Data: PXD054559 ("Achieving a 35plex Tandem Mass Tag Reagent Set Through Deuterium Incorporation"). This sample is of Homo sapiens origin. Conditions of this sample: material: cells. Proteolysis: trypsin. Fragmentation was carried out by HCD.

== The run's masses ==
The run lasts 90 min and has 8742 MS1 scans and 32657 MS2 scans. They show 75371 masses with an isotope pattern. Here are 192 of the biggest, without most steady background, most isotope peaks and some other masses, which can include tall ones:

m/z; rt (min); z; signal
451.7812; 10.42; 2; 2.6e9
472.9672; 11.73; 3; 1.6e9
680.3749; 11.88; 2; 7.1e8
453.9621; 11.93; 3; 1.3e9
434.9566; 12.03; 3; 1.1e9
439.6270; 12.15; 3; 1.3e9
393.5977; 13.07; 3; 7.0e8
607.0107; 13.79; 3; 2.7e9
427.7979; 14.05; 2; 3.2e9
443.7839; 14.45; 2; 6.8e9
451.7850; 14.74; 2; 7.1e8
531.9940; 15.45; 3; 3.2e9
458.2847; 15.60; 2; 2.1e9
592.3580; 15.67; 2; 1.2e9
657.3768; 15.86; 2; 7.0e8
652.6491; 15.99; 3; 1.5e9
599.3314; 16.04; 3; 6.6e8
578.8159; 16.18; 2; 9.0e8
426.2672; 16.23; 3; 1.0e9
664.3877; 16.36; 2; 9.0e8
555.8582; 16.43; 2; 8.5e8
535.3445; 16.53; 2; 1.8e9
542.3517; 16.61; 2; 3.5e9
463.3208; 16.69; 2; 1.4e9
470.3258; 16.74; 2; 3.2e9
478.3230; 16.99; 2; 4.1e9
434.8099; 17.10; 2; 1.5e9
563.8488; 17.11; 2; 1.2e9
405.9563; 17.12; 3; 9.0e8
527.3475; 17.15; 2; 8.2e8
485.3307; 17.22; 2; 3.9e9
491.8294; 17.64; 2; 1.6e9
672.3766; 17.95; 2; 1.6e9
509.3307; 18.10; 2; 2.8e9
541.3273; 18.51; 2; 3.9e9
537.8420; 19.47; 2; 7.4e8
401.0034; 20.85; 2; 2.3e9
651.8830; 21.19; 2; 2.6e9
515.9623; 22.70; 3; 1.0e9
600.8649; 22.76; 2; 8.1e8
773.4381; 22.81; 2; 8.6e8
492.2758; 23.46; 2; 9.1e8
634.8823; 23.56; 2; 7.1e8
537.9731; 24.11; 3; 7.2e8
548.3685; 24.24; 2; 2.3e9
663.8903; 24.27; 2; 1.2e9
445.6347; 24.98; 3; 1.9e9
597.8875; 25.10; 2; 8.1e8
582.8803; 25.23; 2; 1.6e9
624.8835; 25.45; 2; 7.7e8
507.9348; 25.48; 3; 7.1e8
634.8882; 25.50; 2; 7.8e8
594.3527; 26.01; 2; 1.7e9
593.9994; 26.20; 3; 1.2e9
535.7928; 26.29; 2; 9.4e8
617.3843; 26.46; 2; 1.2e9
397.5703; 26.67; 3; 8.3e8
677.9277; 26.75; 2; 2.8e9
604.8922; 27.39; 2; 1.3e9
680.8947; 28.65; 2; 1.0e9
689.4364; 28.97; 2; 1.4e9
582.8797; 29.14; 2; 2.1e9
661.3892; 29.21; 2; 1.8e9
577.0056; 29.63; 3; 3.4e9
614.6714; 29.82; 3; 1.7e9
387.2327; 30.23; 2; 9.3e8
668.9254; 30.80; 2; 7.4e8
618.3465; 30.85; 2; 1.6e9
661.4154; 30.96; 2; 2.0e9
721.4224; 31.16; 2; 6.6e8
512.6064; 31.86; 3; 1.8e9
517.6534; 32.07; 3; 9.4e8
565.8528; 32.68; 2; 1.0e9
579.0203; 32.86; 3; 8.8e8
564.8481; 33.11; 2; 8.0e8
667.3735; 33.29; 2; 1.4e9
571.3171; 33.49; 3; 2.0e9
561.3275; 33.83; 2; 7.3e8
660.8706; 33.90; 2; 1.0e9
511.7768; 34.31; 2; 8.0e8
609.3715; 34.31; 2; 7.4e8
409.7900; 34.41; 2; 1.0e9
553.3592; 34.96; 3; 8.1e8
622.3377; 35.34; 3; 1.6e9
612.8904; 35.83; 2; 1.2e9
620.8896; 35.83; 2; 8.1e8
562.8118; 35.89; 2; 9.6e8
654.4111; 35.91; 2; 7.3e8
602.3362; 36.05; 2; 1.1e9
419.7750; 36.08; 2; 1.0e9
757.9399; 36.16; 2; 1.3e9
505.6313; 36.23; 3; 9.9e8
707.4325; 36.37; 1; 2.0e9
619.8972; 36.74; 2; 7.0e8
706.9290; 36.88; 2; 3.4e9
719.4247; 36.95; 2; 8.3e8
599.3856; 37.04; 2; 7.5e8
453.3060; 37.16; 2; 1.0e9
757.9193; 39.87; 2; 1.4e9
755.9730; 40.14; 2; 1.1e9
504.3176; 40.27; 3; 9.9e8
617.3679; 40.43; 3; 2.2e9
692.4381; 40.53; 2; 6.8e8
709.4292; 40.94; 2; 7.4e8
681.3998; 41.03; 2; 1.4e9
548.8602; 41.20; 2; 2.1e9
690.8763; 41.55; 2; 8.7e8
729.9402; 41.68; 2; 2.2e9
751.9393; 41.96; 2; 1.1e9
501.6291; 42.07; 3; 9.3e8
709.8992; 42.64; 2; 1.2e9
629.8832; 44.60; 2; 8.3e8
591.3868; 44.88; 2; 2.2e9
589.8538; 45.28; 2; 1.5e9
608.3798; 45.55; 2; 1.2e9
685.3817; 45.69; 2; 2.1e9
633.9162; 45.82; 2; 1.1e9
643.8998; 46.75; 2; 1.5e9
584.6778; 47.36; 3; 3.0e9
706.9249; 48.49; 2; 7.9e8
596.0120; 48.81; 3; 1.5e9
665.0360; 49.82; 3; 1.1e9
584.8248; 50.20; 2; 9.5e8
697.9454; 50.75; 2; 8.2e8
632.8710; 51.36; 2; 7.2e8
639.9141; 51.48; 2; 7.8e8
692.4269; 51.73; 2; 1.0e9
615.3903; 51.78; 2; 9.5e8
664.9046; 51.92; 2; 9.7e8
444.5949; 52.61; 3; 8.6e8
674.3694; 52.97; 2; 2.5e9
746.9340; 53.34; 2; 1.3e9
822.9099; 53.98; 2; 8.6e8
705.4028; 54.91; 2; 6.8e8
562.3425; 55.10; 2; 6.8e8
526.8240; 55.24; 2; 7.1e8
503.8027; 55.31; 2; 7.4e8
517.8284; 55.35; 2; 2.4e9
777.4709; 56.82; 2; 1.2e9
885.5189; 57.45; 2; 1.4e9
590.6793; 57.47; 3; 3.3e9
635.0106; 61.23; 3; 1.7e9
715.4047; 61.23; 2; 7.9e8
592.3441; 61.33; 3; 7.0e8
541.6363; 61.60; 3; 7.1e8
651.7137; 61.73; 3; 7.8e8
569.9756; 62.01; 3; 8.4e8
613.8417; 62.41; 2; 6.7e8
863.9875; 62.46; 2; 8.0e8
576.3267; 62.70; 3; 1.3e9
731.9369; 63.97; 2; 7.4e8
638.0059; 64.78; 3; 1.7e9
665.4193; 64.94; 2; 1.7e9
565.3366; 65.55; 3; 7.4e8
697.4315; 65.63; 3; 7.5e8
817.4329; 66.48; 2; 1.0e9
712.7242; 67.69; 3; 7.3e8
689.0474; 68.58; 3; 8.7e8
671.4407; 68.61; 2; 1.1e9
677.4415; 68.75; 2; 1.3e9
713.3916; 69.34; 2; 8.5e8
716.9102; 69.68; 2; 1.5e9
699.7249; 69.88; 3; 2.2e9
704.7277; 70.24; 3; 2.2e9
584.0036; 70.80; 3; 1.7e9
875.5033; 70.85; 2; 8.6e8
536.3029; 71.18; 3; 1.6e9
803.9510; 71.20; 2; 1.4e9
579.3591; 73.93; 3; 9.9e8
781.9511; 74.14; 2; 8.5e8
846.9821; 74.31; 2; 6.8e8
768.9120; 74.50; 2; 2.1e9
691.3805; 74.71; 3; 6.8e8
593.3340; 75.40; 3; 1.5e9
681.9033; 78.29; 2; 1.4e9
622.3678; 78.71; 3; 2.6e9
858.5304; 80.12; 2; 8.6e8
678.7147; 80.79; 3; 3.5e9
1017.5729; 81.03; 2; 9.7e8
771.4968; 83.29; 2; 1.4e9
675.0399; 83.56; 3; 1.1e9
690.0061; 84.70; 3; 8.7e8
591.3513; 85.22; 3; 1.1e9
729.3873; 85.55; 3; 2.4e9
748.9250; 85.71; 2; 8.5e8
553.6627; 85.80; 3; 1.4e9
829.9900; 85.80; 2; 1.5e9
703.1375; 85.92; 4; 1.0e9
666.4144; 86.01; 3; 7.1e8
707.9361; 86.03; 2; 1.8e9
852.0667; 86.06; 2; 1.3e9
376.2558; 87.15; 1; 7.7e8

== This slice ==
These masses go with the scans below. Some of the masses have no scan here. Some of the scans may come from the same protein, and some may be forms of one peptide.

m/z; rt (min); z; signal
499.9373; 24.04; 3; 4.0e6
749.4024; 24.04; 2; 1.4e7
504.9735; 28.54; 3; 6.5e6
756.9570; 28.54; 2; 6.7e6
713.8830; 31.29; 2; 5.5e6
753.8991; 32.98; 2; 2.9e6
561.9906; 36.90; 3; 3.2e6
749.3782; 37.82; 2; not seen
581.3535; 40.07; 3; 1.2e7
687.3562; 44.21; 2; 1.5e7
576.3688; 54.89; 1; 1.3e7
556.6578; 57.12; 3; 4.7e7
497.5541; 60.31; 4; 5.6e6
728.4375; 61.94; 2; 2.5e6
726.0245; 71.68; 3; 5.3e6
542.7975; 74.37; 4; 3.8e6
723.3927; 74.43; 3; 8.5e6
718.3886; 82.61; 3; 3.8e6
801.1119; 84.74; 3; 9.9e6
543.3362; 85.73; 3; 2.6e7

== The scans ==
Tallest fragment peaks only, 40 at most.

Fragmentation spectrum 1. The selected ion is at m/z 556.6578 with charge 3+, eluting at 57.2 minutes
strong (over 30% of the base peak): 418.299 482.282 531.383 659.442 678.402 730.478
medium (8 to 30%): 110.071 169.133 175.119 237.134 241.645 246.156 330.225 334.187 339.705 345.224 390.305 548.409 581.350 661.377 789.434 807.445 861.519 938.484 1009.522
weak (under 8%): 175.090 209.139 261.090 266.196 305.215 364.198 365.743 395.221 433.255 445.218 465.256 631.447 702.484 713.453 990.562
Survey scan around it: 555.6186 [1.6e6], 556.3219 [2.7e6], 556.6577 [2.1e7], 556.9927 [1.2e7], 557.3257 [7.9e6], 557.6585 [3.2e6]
Fragment matches:
ion	m/z
imm H	110.071
y1	175.119
int VH-28	209.139
int VH	237.134
y4^2	241.645
y2	246.156
int ME	261.090
tag ion	305.215
int PVH	334.187
y6^2	339.705
y3	345.224
a1	390.305
y7-18^2	395.221
b1	418.299
int PVHV	433.255
y4-17	465.256
y4	482.282
b2	531.383
y5	581.350
a3	631.447
b3	659.442
y6-17	661.377
y6	678.402
a4	702.484
b4-17	713.453
b4	730.478
y7-18	789.434
y7	807.445
b5	861.519
y8	938.484
b6	990.562
y9	1009.522
Putative peptide: (+304.21)-LLQAMEPVHVAR
Confidence in the match: 99%
From: 26S proteasome non-ATPase regulatory subunit 5 (PSMD5, Q16401)

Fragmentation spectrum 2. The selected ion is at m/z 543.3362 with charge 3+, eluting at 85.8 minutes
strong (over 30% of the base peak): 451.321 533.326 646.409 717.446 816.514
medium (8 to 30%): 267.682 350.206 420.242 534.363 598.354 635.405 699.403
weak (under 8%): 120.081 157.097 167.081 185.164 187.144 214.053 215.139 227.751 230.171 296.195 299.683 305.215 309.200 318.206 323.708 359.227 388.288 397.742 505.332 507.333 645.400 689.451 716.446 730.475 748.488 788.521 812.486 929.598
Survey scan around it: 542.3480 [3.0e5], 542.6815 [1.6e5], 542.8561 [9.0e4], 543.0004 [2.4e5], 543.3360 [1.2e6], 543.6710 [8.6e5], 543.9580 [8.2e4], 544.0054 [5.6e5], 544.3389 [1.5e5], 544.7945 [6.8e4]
Fragment matches:
ion	m/z
int LT-28	187.144
int LT	215.139
y2-64^2	267.682
y2^2	299.683
tag ion	305.215
y3-64^2	318.206
y3^2	350.206
y4-18^2	397.742
b1	420.242
y1	451.321
a2	505.332
b2	533.326
y2	598.354
y3-64	635.405
b3	646.409
a4	689.451
y3	699.403
b4	717.446
y4-64	748.488
a5	788.521
y4	812.486
b5	816.514
b6	929.598
Putative peptide: (+304.21)-DILAVLTM(+15.99)K(+304.21)
Confidence in the match: 99%
From: Heat shock 70 kDa protein 14 (HSPA14, Q0VDF9)

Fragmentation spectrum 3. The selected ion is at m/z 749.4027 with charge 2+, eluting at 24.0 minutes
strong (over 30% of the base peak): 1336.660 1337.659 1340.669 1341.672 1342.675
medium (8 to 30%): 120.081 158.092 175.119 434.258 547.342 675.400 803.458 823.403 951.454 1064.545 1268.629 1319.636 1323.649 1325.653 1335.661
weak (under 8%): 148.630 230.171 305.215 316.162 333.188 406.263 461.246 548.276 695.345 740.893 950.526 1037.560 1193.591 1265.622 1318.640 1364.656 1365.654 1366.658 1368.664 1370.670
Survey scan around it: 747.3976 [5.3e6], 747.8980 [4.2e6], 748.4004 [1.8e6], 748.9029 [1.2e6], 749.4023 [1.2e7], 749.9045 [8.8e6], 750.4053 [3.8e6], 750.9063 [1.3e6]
Fragment matches:
ion	m/z
imm F	120.081
y1-17	158.092
y1	175.119
tag ion	305.215
y3-17	316.162
y3	333.188
a1	406.263
b1	434.258
y4	461.246
b2	547.342
y5	548.276
b3	675.400
y6	695.345
p-17^2	740.893
b4	803.458
y7	823.403
b5	950.526
y8	951.454
b6	1037.560
y9	1064.545
Putative peptide: (+304.21)-EIQQFSQGTR
Confidence in the match: 99%
From: Nucleolus and neural progenitor protein (NEPRO, Q6NW34)

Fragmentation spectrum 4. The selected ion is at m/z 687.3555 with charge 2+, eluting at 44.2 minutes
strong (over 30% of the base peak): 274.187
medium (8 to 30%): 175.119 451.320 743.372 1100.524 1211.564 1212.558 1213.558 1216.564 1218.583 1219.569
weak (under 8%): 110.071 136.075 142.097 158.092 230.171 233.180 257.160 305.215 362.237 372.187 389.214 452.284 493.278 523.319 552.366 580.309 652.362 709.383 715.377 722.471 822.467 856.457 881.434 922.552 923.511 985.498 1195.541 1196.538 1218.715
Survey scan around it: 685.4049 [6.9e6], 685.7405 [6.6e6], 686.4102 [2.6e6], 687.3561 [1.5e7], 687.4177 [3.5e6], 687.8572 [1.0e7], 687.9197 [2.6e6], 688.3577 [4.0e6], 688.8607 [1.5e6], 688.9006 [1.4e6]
Fragment matches:
ion	m/z
imm Y	136.075
y1-17	158.092
y1	175.119
y2-17	257.160
y2	274.187
tag ion	305.215
b1	362.237
y3-17	372.187
y3	389.214
b2	493.278
b3	580.309
a4	715.377
b4	743.372
b5	856.457
y7	881.434
b6	985.498
b7	1100.524
Putative peptide: (+304.21)-GMSYLEDVR
Confidence in the match: 99%
From: Receptor tyrosine-protein kinase erbB-2 (ERBB2, P04626)

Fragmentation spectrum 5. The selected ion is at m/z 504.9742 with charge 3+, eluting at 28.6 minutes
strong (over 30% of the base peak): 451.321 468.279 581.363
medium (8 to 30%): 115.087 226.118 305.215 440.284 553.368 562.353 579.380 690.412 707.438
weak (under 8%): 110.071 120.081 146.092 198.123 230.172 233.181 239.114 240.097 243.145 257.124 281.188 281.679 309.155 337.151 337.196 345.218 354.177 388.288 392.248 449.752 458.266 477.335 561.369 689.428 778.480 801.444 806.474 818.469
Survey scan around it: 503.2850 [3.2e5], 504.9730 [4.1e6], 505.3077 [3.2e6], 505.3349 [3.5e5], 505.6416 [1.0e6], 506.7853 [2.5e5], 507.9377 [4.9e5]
Fragment matches:
ion	m/z
int PQ-28	198.123
int PQ	226.118
int QQ	257.124
y2-17^2	281.679
tag ion	305.215
int PQQ	354.177
a1	440.284
y1	451.321
y5-17^2	458.266
b1	468.279
a2	553.368
y2-18	561.369
y2-17	562.353
y2	579.380
b2	581.363
y3-18	689.428
y3-17	690.412
y3	707.438
a4	778.480
b4	806.474
y4-17	818.469
Putative peptide: (+304.21)-YLPQQQK(+304.21)
Confidence in the match: 99%
From: Protein mono-ADP-ribosyltransferase PARP4 (PARP4, Q9UKK3)

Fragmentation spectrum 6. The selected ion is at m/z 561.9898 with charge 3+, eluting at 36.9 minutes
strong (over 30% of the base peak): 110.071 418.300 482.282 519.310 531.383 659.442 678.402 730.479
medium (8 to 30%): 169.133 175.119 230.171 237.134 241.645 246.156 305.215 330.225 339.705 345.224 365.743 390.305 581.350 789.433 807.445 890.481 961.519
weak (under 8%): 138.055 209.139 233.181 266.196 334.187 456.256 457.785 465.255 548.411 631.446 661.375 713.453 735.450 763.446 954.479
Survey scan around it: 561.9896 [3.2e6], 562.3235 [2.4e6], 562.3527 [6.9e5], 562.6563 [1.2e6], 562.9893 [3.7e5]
Against scan 1, the neutral mass is about 16.00 Da heavier. The peaks in common include that scan's y2, y3, y4, y4^2, y5, y6, y6^2 and y7. Moved by the same mass: that scan's y8 to 954.479.
Fragment matches:
ion	m/z
imm H	110.071
y1	175.119
int VH-28	209.139
int VH	237.134
y4^2	241.645
y2	246.156
tag ion	305.215
int PVH	334.187
y6^2	339.705
y3	345.224
a1	390.305
b1	418.300
y4-17	465.255
y4	482.282
b2	531.383
y5	581.350
a3	631.446
b3	659.442
y6-17	661.375
y6	678.402
b4-17	713.453
b4	730.479
y7-18	789.433
y7	807.445
y8-64	890.481
y8	954.479
y9-64	961.519
Putative peptide: (+304.21)-LLQAM(+15.99)EPVHVAR
Confidence in the match: 99%
From: 26S proteasome non-ATPase regulatory subunit 5 (PSMD5, Q16401)

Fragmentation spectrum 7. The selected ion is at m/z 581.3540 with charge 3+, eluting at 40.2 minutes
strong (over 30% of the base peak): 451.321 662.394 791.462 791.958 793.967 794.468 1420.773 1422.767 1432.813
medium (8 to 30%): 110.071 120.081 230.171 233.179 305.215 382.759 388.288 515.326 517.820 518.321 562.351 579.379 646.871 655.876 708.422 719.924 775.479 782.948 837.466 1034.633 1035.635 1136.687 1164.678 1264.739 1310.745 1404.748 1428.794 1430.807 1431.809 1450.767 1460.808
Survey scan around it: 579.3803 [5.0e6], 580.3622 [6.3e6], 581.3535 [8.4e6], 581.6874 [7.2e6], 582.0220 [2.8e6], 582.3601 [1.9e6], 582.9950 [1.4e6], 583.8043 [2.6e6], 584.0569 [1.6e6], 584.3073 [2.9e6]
Fragment matches:
ion	m/z
imm F	120.081
tag ion	305.215
y1	451.321
b2-17	515.326
b6^2	517.820
y2-17	562.351
y2	579.379
b3-17	662.394
y3	708.422
b4-17	775.479
y4	837.466
b6	1034.633
Putative peptide: (+304.21)-RAFLIEEQK(+304.21)
Confidence in the match: 99%
From: Large ribosomal subunit protein eL34 (RPL34, P49207)

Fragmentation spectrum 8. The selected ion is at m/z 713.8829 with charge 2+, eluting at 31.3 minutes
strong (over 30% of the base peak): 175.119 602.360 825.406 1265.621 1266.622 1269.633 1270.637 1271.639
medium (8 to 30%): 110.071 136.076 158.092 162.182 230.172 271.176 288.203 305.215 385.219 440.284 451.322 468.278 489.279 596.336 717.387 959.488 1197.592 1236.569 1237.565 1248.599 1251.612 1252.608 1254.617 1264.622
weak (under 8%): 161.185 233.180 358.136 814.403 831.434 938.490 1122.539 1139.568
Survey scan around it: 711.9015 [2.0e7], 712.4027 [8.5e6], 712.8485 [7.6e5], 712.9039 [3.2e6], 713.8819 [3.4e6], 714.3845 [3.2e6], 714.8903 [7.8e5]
Fragment matches:
ion	m/z
imm Y	136.076
y1-17	158.092
y1	175.119
y2-17	271.176
y2	288.203
tag ion	305.215
int QND	358.136
y3-17	385.219
a1	440.284
b1	468.278
y4	489.279
b2	596.336
y5	602.360
y6	717.387
y7-17	814.403
b4	825.406
y7	831.434
b5	938.490
y8	959.488
b7-17	1122.539
b7	1139.568
Putative peptide: (+304.21)-YQNDLSNLR
Confidence in the match: 99%
From: Opioid growth factor receptor-like protein 1 (OGFRL1, Q5TC84)

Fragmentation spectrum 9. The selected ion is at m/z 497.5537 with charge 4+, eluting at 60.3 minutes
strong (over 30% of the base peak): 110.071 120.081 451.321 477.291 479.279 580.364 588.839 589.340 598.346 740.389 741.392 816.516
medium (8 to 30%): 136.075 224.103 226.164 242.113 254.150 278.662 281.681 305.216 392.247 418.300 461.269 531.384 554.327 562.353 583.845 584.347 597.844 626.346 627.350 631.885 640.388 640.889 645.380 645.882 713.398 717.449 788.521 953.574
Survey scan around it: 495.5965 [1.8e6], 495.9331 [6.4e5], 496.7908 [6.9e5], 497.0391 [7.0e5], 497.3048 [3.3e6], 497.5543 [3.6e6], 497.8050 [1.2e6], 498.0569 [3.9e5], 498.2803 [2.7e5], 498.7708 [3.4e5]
Fragment matches:
ion	m/z
imm H	110.071
int PGS-18	224.103
y1^2	226.164
int PGS	242.113
y2-18^2	281.681
tag ion	305.216
b1	418.300
y1	451.321
b6^2	477.291
b2	531.384
b8^2	554.327
y2-18	562.353
y2	580.364
b9-18^2	588.839
b9-18^2+i	589.340
b9^2	597.844
b9^2+i	598.346
b10-18^2	645.380
b10-18^2+i	645.882
b4	717.449
a5	788.521
b5	816.516
b6	953.574
Putative peptide: (+304.21)-LIEGVHPGSLVEK(+304.21) with an M+1 precursor
Confidence in the match: 99%
From: Stromal interaction molecule 1 (STIM1, Q13586)

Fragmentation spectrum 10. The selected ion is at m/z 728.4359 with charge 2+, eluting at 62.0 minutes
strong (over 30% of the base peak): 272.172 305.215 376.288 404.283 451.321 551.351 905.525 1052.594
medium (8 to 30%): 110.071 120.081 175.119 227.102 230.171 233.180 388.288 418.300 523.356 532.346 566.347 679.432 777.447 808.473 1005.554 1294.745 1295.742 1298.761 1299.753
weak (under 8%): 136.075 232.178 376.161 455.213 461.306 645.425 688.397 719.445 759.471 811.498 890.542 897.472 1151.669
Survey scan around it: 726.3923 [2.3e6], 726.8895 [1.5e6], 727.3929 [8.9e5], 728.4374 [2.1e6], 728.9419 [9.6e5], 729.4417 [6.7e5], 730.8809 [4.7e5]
Fragment matches:
ion	m/z
imm F	120.081
int PE	227.102
tag ion	305.215
a1	376.288
b1	404.283
y1	451.321
int PEID	455.213
a2	523.356
b2	551.351
y2	566.347
y3	679.432
b4	777.447
y4	808.473
y5	905.525
b6	1005.554
y6	1052.594
Putative peptide: (+304.21)-VFPEIDK(+304.21)
Confidence in the match: 99%
From: tRNA-dihydrouridine(16/17) synthase [NAD(P)(+)]-like (DUS1L, Q6P1R4)

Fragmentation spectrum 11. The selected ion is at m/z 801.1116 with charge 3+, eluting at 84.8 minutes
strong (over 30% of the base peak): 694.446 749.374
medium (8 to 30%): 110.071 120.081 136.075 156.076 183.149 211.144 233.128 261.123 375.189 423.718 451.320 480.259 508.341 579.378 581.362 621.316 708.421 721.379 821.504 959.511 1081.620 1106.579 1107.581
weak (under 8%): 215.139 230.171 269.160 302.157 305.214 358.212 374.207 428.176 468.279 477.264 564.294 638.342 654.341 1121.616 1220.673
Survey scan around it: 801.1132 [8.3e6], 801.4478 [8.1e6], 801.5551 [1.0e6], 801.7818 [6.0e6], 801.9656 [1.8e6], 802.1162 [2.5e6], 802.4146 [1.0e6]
Fragment matches:
ion	m/z
imm F	120.081
imm Y	136.075
int PL-28	183.149
int PL	211.144
int LT	215.139
int PY-28	233.128
int PY	261.123
tag ion	305.214
int PLF	358.212
int PYI	374.207
y1	451.320
b2	477.264
y2	508.341
b3	564.294
y3	579.378
b4	621.316
y4	708.421
a5	721.379
b5	749.374
y5	821.504
b7	959.511
y7	1081.620
b8	1106.579
b8+i	1107.581
Putative peptide: (+304.21)-GDSGQPLFLTPYIEAGK(+304.21)
Confidence in the match: 99%
From: Probable serine carboxypeptidase CPVL (CPVL, Q9H3G5)

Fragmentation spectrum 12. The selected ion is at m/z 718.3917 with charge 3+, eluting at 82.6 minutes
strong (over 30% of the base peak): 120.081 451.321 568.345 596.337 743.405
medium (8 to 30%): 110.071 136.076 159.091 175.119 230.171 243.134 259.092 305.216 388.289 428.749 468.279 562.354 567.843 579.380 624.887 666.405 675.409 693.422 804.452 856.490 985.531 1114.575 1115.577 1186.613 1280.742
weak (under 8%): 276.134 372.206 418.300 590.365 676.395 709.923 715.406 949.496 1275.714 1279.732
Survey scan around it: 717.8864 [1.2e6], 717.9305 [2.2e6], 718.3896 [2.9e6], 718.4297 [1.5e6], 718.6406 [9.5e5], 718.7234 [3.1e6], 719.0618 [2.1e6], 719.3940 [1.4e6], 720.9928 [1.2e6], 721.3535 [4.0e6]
Fragment matches:
ion	m/z
imm F	120.081
imm Y	136.076
int LE	243.134
int EE	259.092
int QF	276.134
tag ion	305.216
y1	451.321
b1	468.279
y2-17	562.354
a2	568.345
y2	579.380
b2	596.337
y3-18	675.409
y3-17	676.395
y3	693.422
a3	715.406
b3	743.405
y4-17	804.452
b4	856.490
b5	985.531
b6	1114.575
b6+i	1115.577
Putative peptide: (+304.21)-YQFLEEAFQNQK(+304.21)
Confidence in the match: 60%
Lower-ranked matches: (+304.21)-YQFIEEAFQNQK(+304.21) (confidence 40%)
The I/L forms fit the peaks equally well.
From: E3 ubiquitin-protein ligase TRIM33 (TRIM33, Q9UPN9) (or a close relative)

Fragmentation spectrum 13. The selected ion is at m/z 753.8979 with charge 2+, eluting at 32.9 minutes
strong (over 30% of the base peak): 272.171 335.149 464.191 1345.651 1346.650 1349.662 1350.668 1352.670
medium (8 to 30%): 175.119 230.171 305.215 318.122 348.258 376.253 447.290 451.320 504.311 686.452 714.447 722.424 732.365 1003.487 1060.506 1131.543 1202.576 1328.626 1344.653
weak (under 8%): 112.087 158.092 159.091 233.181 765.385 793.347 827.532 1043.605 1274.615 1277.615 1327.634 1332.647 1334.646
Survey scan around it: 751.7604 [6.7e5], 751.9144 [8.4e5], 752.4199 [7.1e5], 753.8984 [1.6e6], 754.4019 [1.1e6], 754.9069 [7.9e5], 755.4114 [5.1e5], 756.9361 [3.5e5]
Fragment matches:
ion	m/z
imm R-17	112.087
y1-17	158.092
y1	175.119
tag ion	305.215
y2-17	318.122
y2	335.149
a1	348.258
b1	376.253
b2	447.290
y3	464.191
b3	504.311
a5	686.452
b5	714.447
y6	793.347
b6	827.532
y8	1003.487
b8	1043.605
y9	1060.506
y10	1131.543
Putative peptide: (+304.21)-AAGPLLTDEC(+57.02)R
Confidence in the match: 99%
From: ADP-ribose glycohydrolase MACROD1 (MACROD1, Q9BQ69)

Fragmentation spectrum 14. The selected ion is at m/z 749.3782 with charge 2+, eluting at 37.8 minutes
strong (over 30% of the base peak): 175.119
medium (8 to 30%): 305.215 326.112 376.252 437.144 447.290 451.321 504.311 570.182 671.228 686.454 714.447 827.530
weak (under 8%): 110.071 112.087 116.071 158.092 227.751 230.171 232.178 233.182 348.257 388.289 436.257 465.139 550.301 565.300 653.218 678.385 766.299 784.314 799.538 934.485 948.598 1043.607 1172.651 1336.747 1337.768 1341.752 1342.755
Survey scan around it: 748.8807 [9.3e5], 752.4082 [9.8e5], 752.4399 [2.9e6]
Compared with scan 13, the neutral mass is about 9.04 Da lighter. Recurring here: that scan's b1, b2, b3, b5, b6, b8 and y1. Shifted by that mass: scan 13's y2 to 326.112, y6 to 784.314.
Fragment matches:
ion	m/z
imm R-17	112.087
y1-17	158.092
y1	175.119
tag ion	305.215
y2	326.112
a1	348.257
b1	376.252
y3-18	437.144
b2	447.290
b3	504.311
y4	570.182
y5-18	653.218
y5	671.228
a5	686.454
b5	714.447
y6-18	766.299
y6	784.314
a6	799.538
b6	827.530
b8	1043.607
b9	1172.651
Putative peptide: (+304.21)-AAGPLLTDEC(+47.98)R
Confidence in the match: 90%
From: ADP-ribose glycohydrolase MACROD1 (MACROD1, Q9BQ69)

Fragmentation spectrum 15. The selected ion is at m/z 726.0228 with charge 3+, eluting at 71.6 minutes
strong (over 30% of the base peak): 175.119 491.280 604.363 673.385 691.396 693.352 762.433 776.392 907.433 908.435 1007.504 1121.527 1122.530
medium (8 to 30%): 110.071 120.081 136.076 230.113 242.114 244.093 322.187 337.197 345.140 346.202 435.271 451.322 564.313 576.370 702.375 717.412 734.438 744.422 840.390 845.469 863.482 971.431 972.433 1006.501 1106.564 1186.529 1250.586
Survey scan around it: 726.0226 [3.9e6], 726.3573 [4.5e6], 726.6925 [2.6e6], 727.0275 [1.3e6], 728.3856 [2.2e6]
Fragment matches:
ion	m/z
imm F	120.081
y1	175.119
int TQ	230.113
int QD	244.093
y2	322.187
int TQD	345.140
y3	435.271
b2	491.280
y4	564.313
a3	576.370
b3	604.363
b4-18	673.385
b4	691.396
y5	693.352
a5	734.438
b5-18	744.422
b5	762.433
y6-64	776.392
y6	840.390
b6-18	845.469
b6	863.482
y7-64	907.433
y7-64+i	908.435
y7	971.431
y7+i	972.433
y8-64	1006.501
b8	1106.564
y9-64	1121.527
y9-64+i	1122.530
Putative peptide: (+304.21)-GEISATQDVMM(+15.99)EEIFR
Confidence in the match: 90%
Lower-ranked matches: (+304.21)-GEISATQDVM(+15.99)MEEIFR (confidence 5%)
The peaks do not settle the modification site.
From: Bleomycin hydrolase (BLMH, Q13867)

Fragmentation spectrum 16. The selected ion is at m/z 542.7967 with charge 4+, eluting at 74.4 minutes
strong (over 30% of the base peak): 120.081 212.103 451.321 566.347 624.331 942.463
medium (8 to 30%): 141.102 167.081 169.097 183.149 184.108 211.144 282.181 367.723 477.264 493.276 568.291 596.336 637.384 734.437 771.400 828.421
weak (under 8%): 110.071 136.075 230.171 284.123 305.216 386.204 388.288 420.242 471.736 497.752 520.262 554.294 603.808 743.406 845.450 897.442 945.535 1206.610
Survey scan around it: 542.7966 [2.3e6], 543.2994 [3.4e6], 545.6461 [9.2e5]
Fragment matches:
ion	m/z
imm F	120.081
int AP-28	141.102
int AP	169.097
int PL-28	183.149
int NP-28	184.108
int PL	211.144
int NP	212.103
int PLA	282.181
int PAD	284.123
tag ion	305.216
y4^2	367.723
b1	420.242
y1	451.321
b2	477.264
int PLAPN	493.276
y2	566.347
a3	596.336
b3	624.331
y3	637.384
y4	734.437
a4	743.406
b4	771.400
b5	828.421
b6	942.463
y6	945.535
b9-17	1206.610
Putative peptide: (+304.21)-DGFFGNPLAPNPADK(+304.21)
Confidence in the match: 99%
From: Laminin subunit gamma-1 (LAMC1, P11047)

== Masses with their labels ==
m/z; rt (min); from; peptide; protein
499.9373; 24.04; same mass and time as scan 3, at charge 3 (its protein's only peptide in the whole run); (+304.21)-EIQQFSQGTR; NEPRO (rests on one peptide)
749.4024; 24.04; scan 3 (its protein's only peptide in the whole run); (+304.21)-EIQQFSQGTR; NEPRO (rests on one peptide)
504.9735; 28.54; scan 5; (+304.21)-YLPQQQK(+304.21); PARP4
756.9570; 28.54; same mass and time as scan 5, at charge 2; (+304.21)-YLPQQQK(+304.21); PARP4
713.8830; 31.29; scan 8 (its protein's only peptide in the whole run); (+304.21)-YQNDLSNLR; OGFRL1 (rests on one peptide)
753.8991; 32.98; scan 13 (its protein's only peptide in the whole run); (+304.21)-AAGPLLTDEC(+57.02)R; MACROD1 (rests on one peptide)
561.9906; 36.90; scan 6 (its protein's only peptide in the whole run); (+304.21)-LLQAM(+15.99)EPVHVAR; PSMD5 (rests on one peptide)
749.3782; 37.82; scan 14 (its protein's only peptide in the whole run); (+304.21)-AAGPLLTDEC(+47.98)R; MACROD1 (rests on one peptide)
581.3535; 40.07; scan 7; (+304.21)-RAFLIEEQK(+304.21); RPL34
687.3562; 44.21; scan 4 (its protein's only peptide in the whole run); (+304.21)-GMSYLEDVR; ERBB2 (rests on one peptide)
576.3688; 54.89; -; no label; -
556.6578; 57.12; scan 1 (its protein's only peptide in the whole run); (+304.21)-LLQAMEPVHVAR; PSMD5 (rests on one peptide)
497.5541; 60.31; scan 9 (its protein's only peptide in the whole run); (+304.21)-LIEGVHPGSLVEK(+304.21) with an M+1 precursor; STIM1 (rests on one peptide)
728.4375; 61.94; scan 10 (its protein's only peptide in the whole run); (+304.21)-VFPEIDK(+304.21); DUS1L (rests on one peptide)
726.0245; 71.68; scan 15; (+304.21)-GEISATQDVMM(+15.99)EEIFR (site uncertain); BLMH
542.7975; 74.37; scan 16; (+304.21)-DGFFGNPLAPNPADK(+304.21); LAMC1
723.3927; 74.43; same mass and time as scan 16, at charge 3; (+304.21)-DGFFGNPLAPNPADK(+304.21); LAMC1
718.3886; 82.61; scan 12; (+304.21)-YQFLEEAFQNQK(+304.21) (I or L uncertain); TRIM33 (or a close relative)
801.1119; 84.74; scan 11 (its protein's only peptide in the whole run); (+304.21)-GDSGQPLFLTPYIEAGK(+304.21); CPVL (rests on one peptide)
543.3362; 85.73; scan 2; (+304.21)-DILAVLTM(+15.99)K(+304.21); HSPA14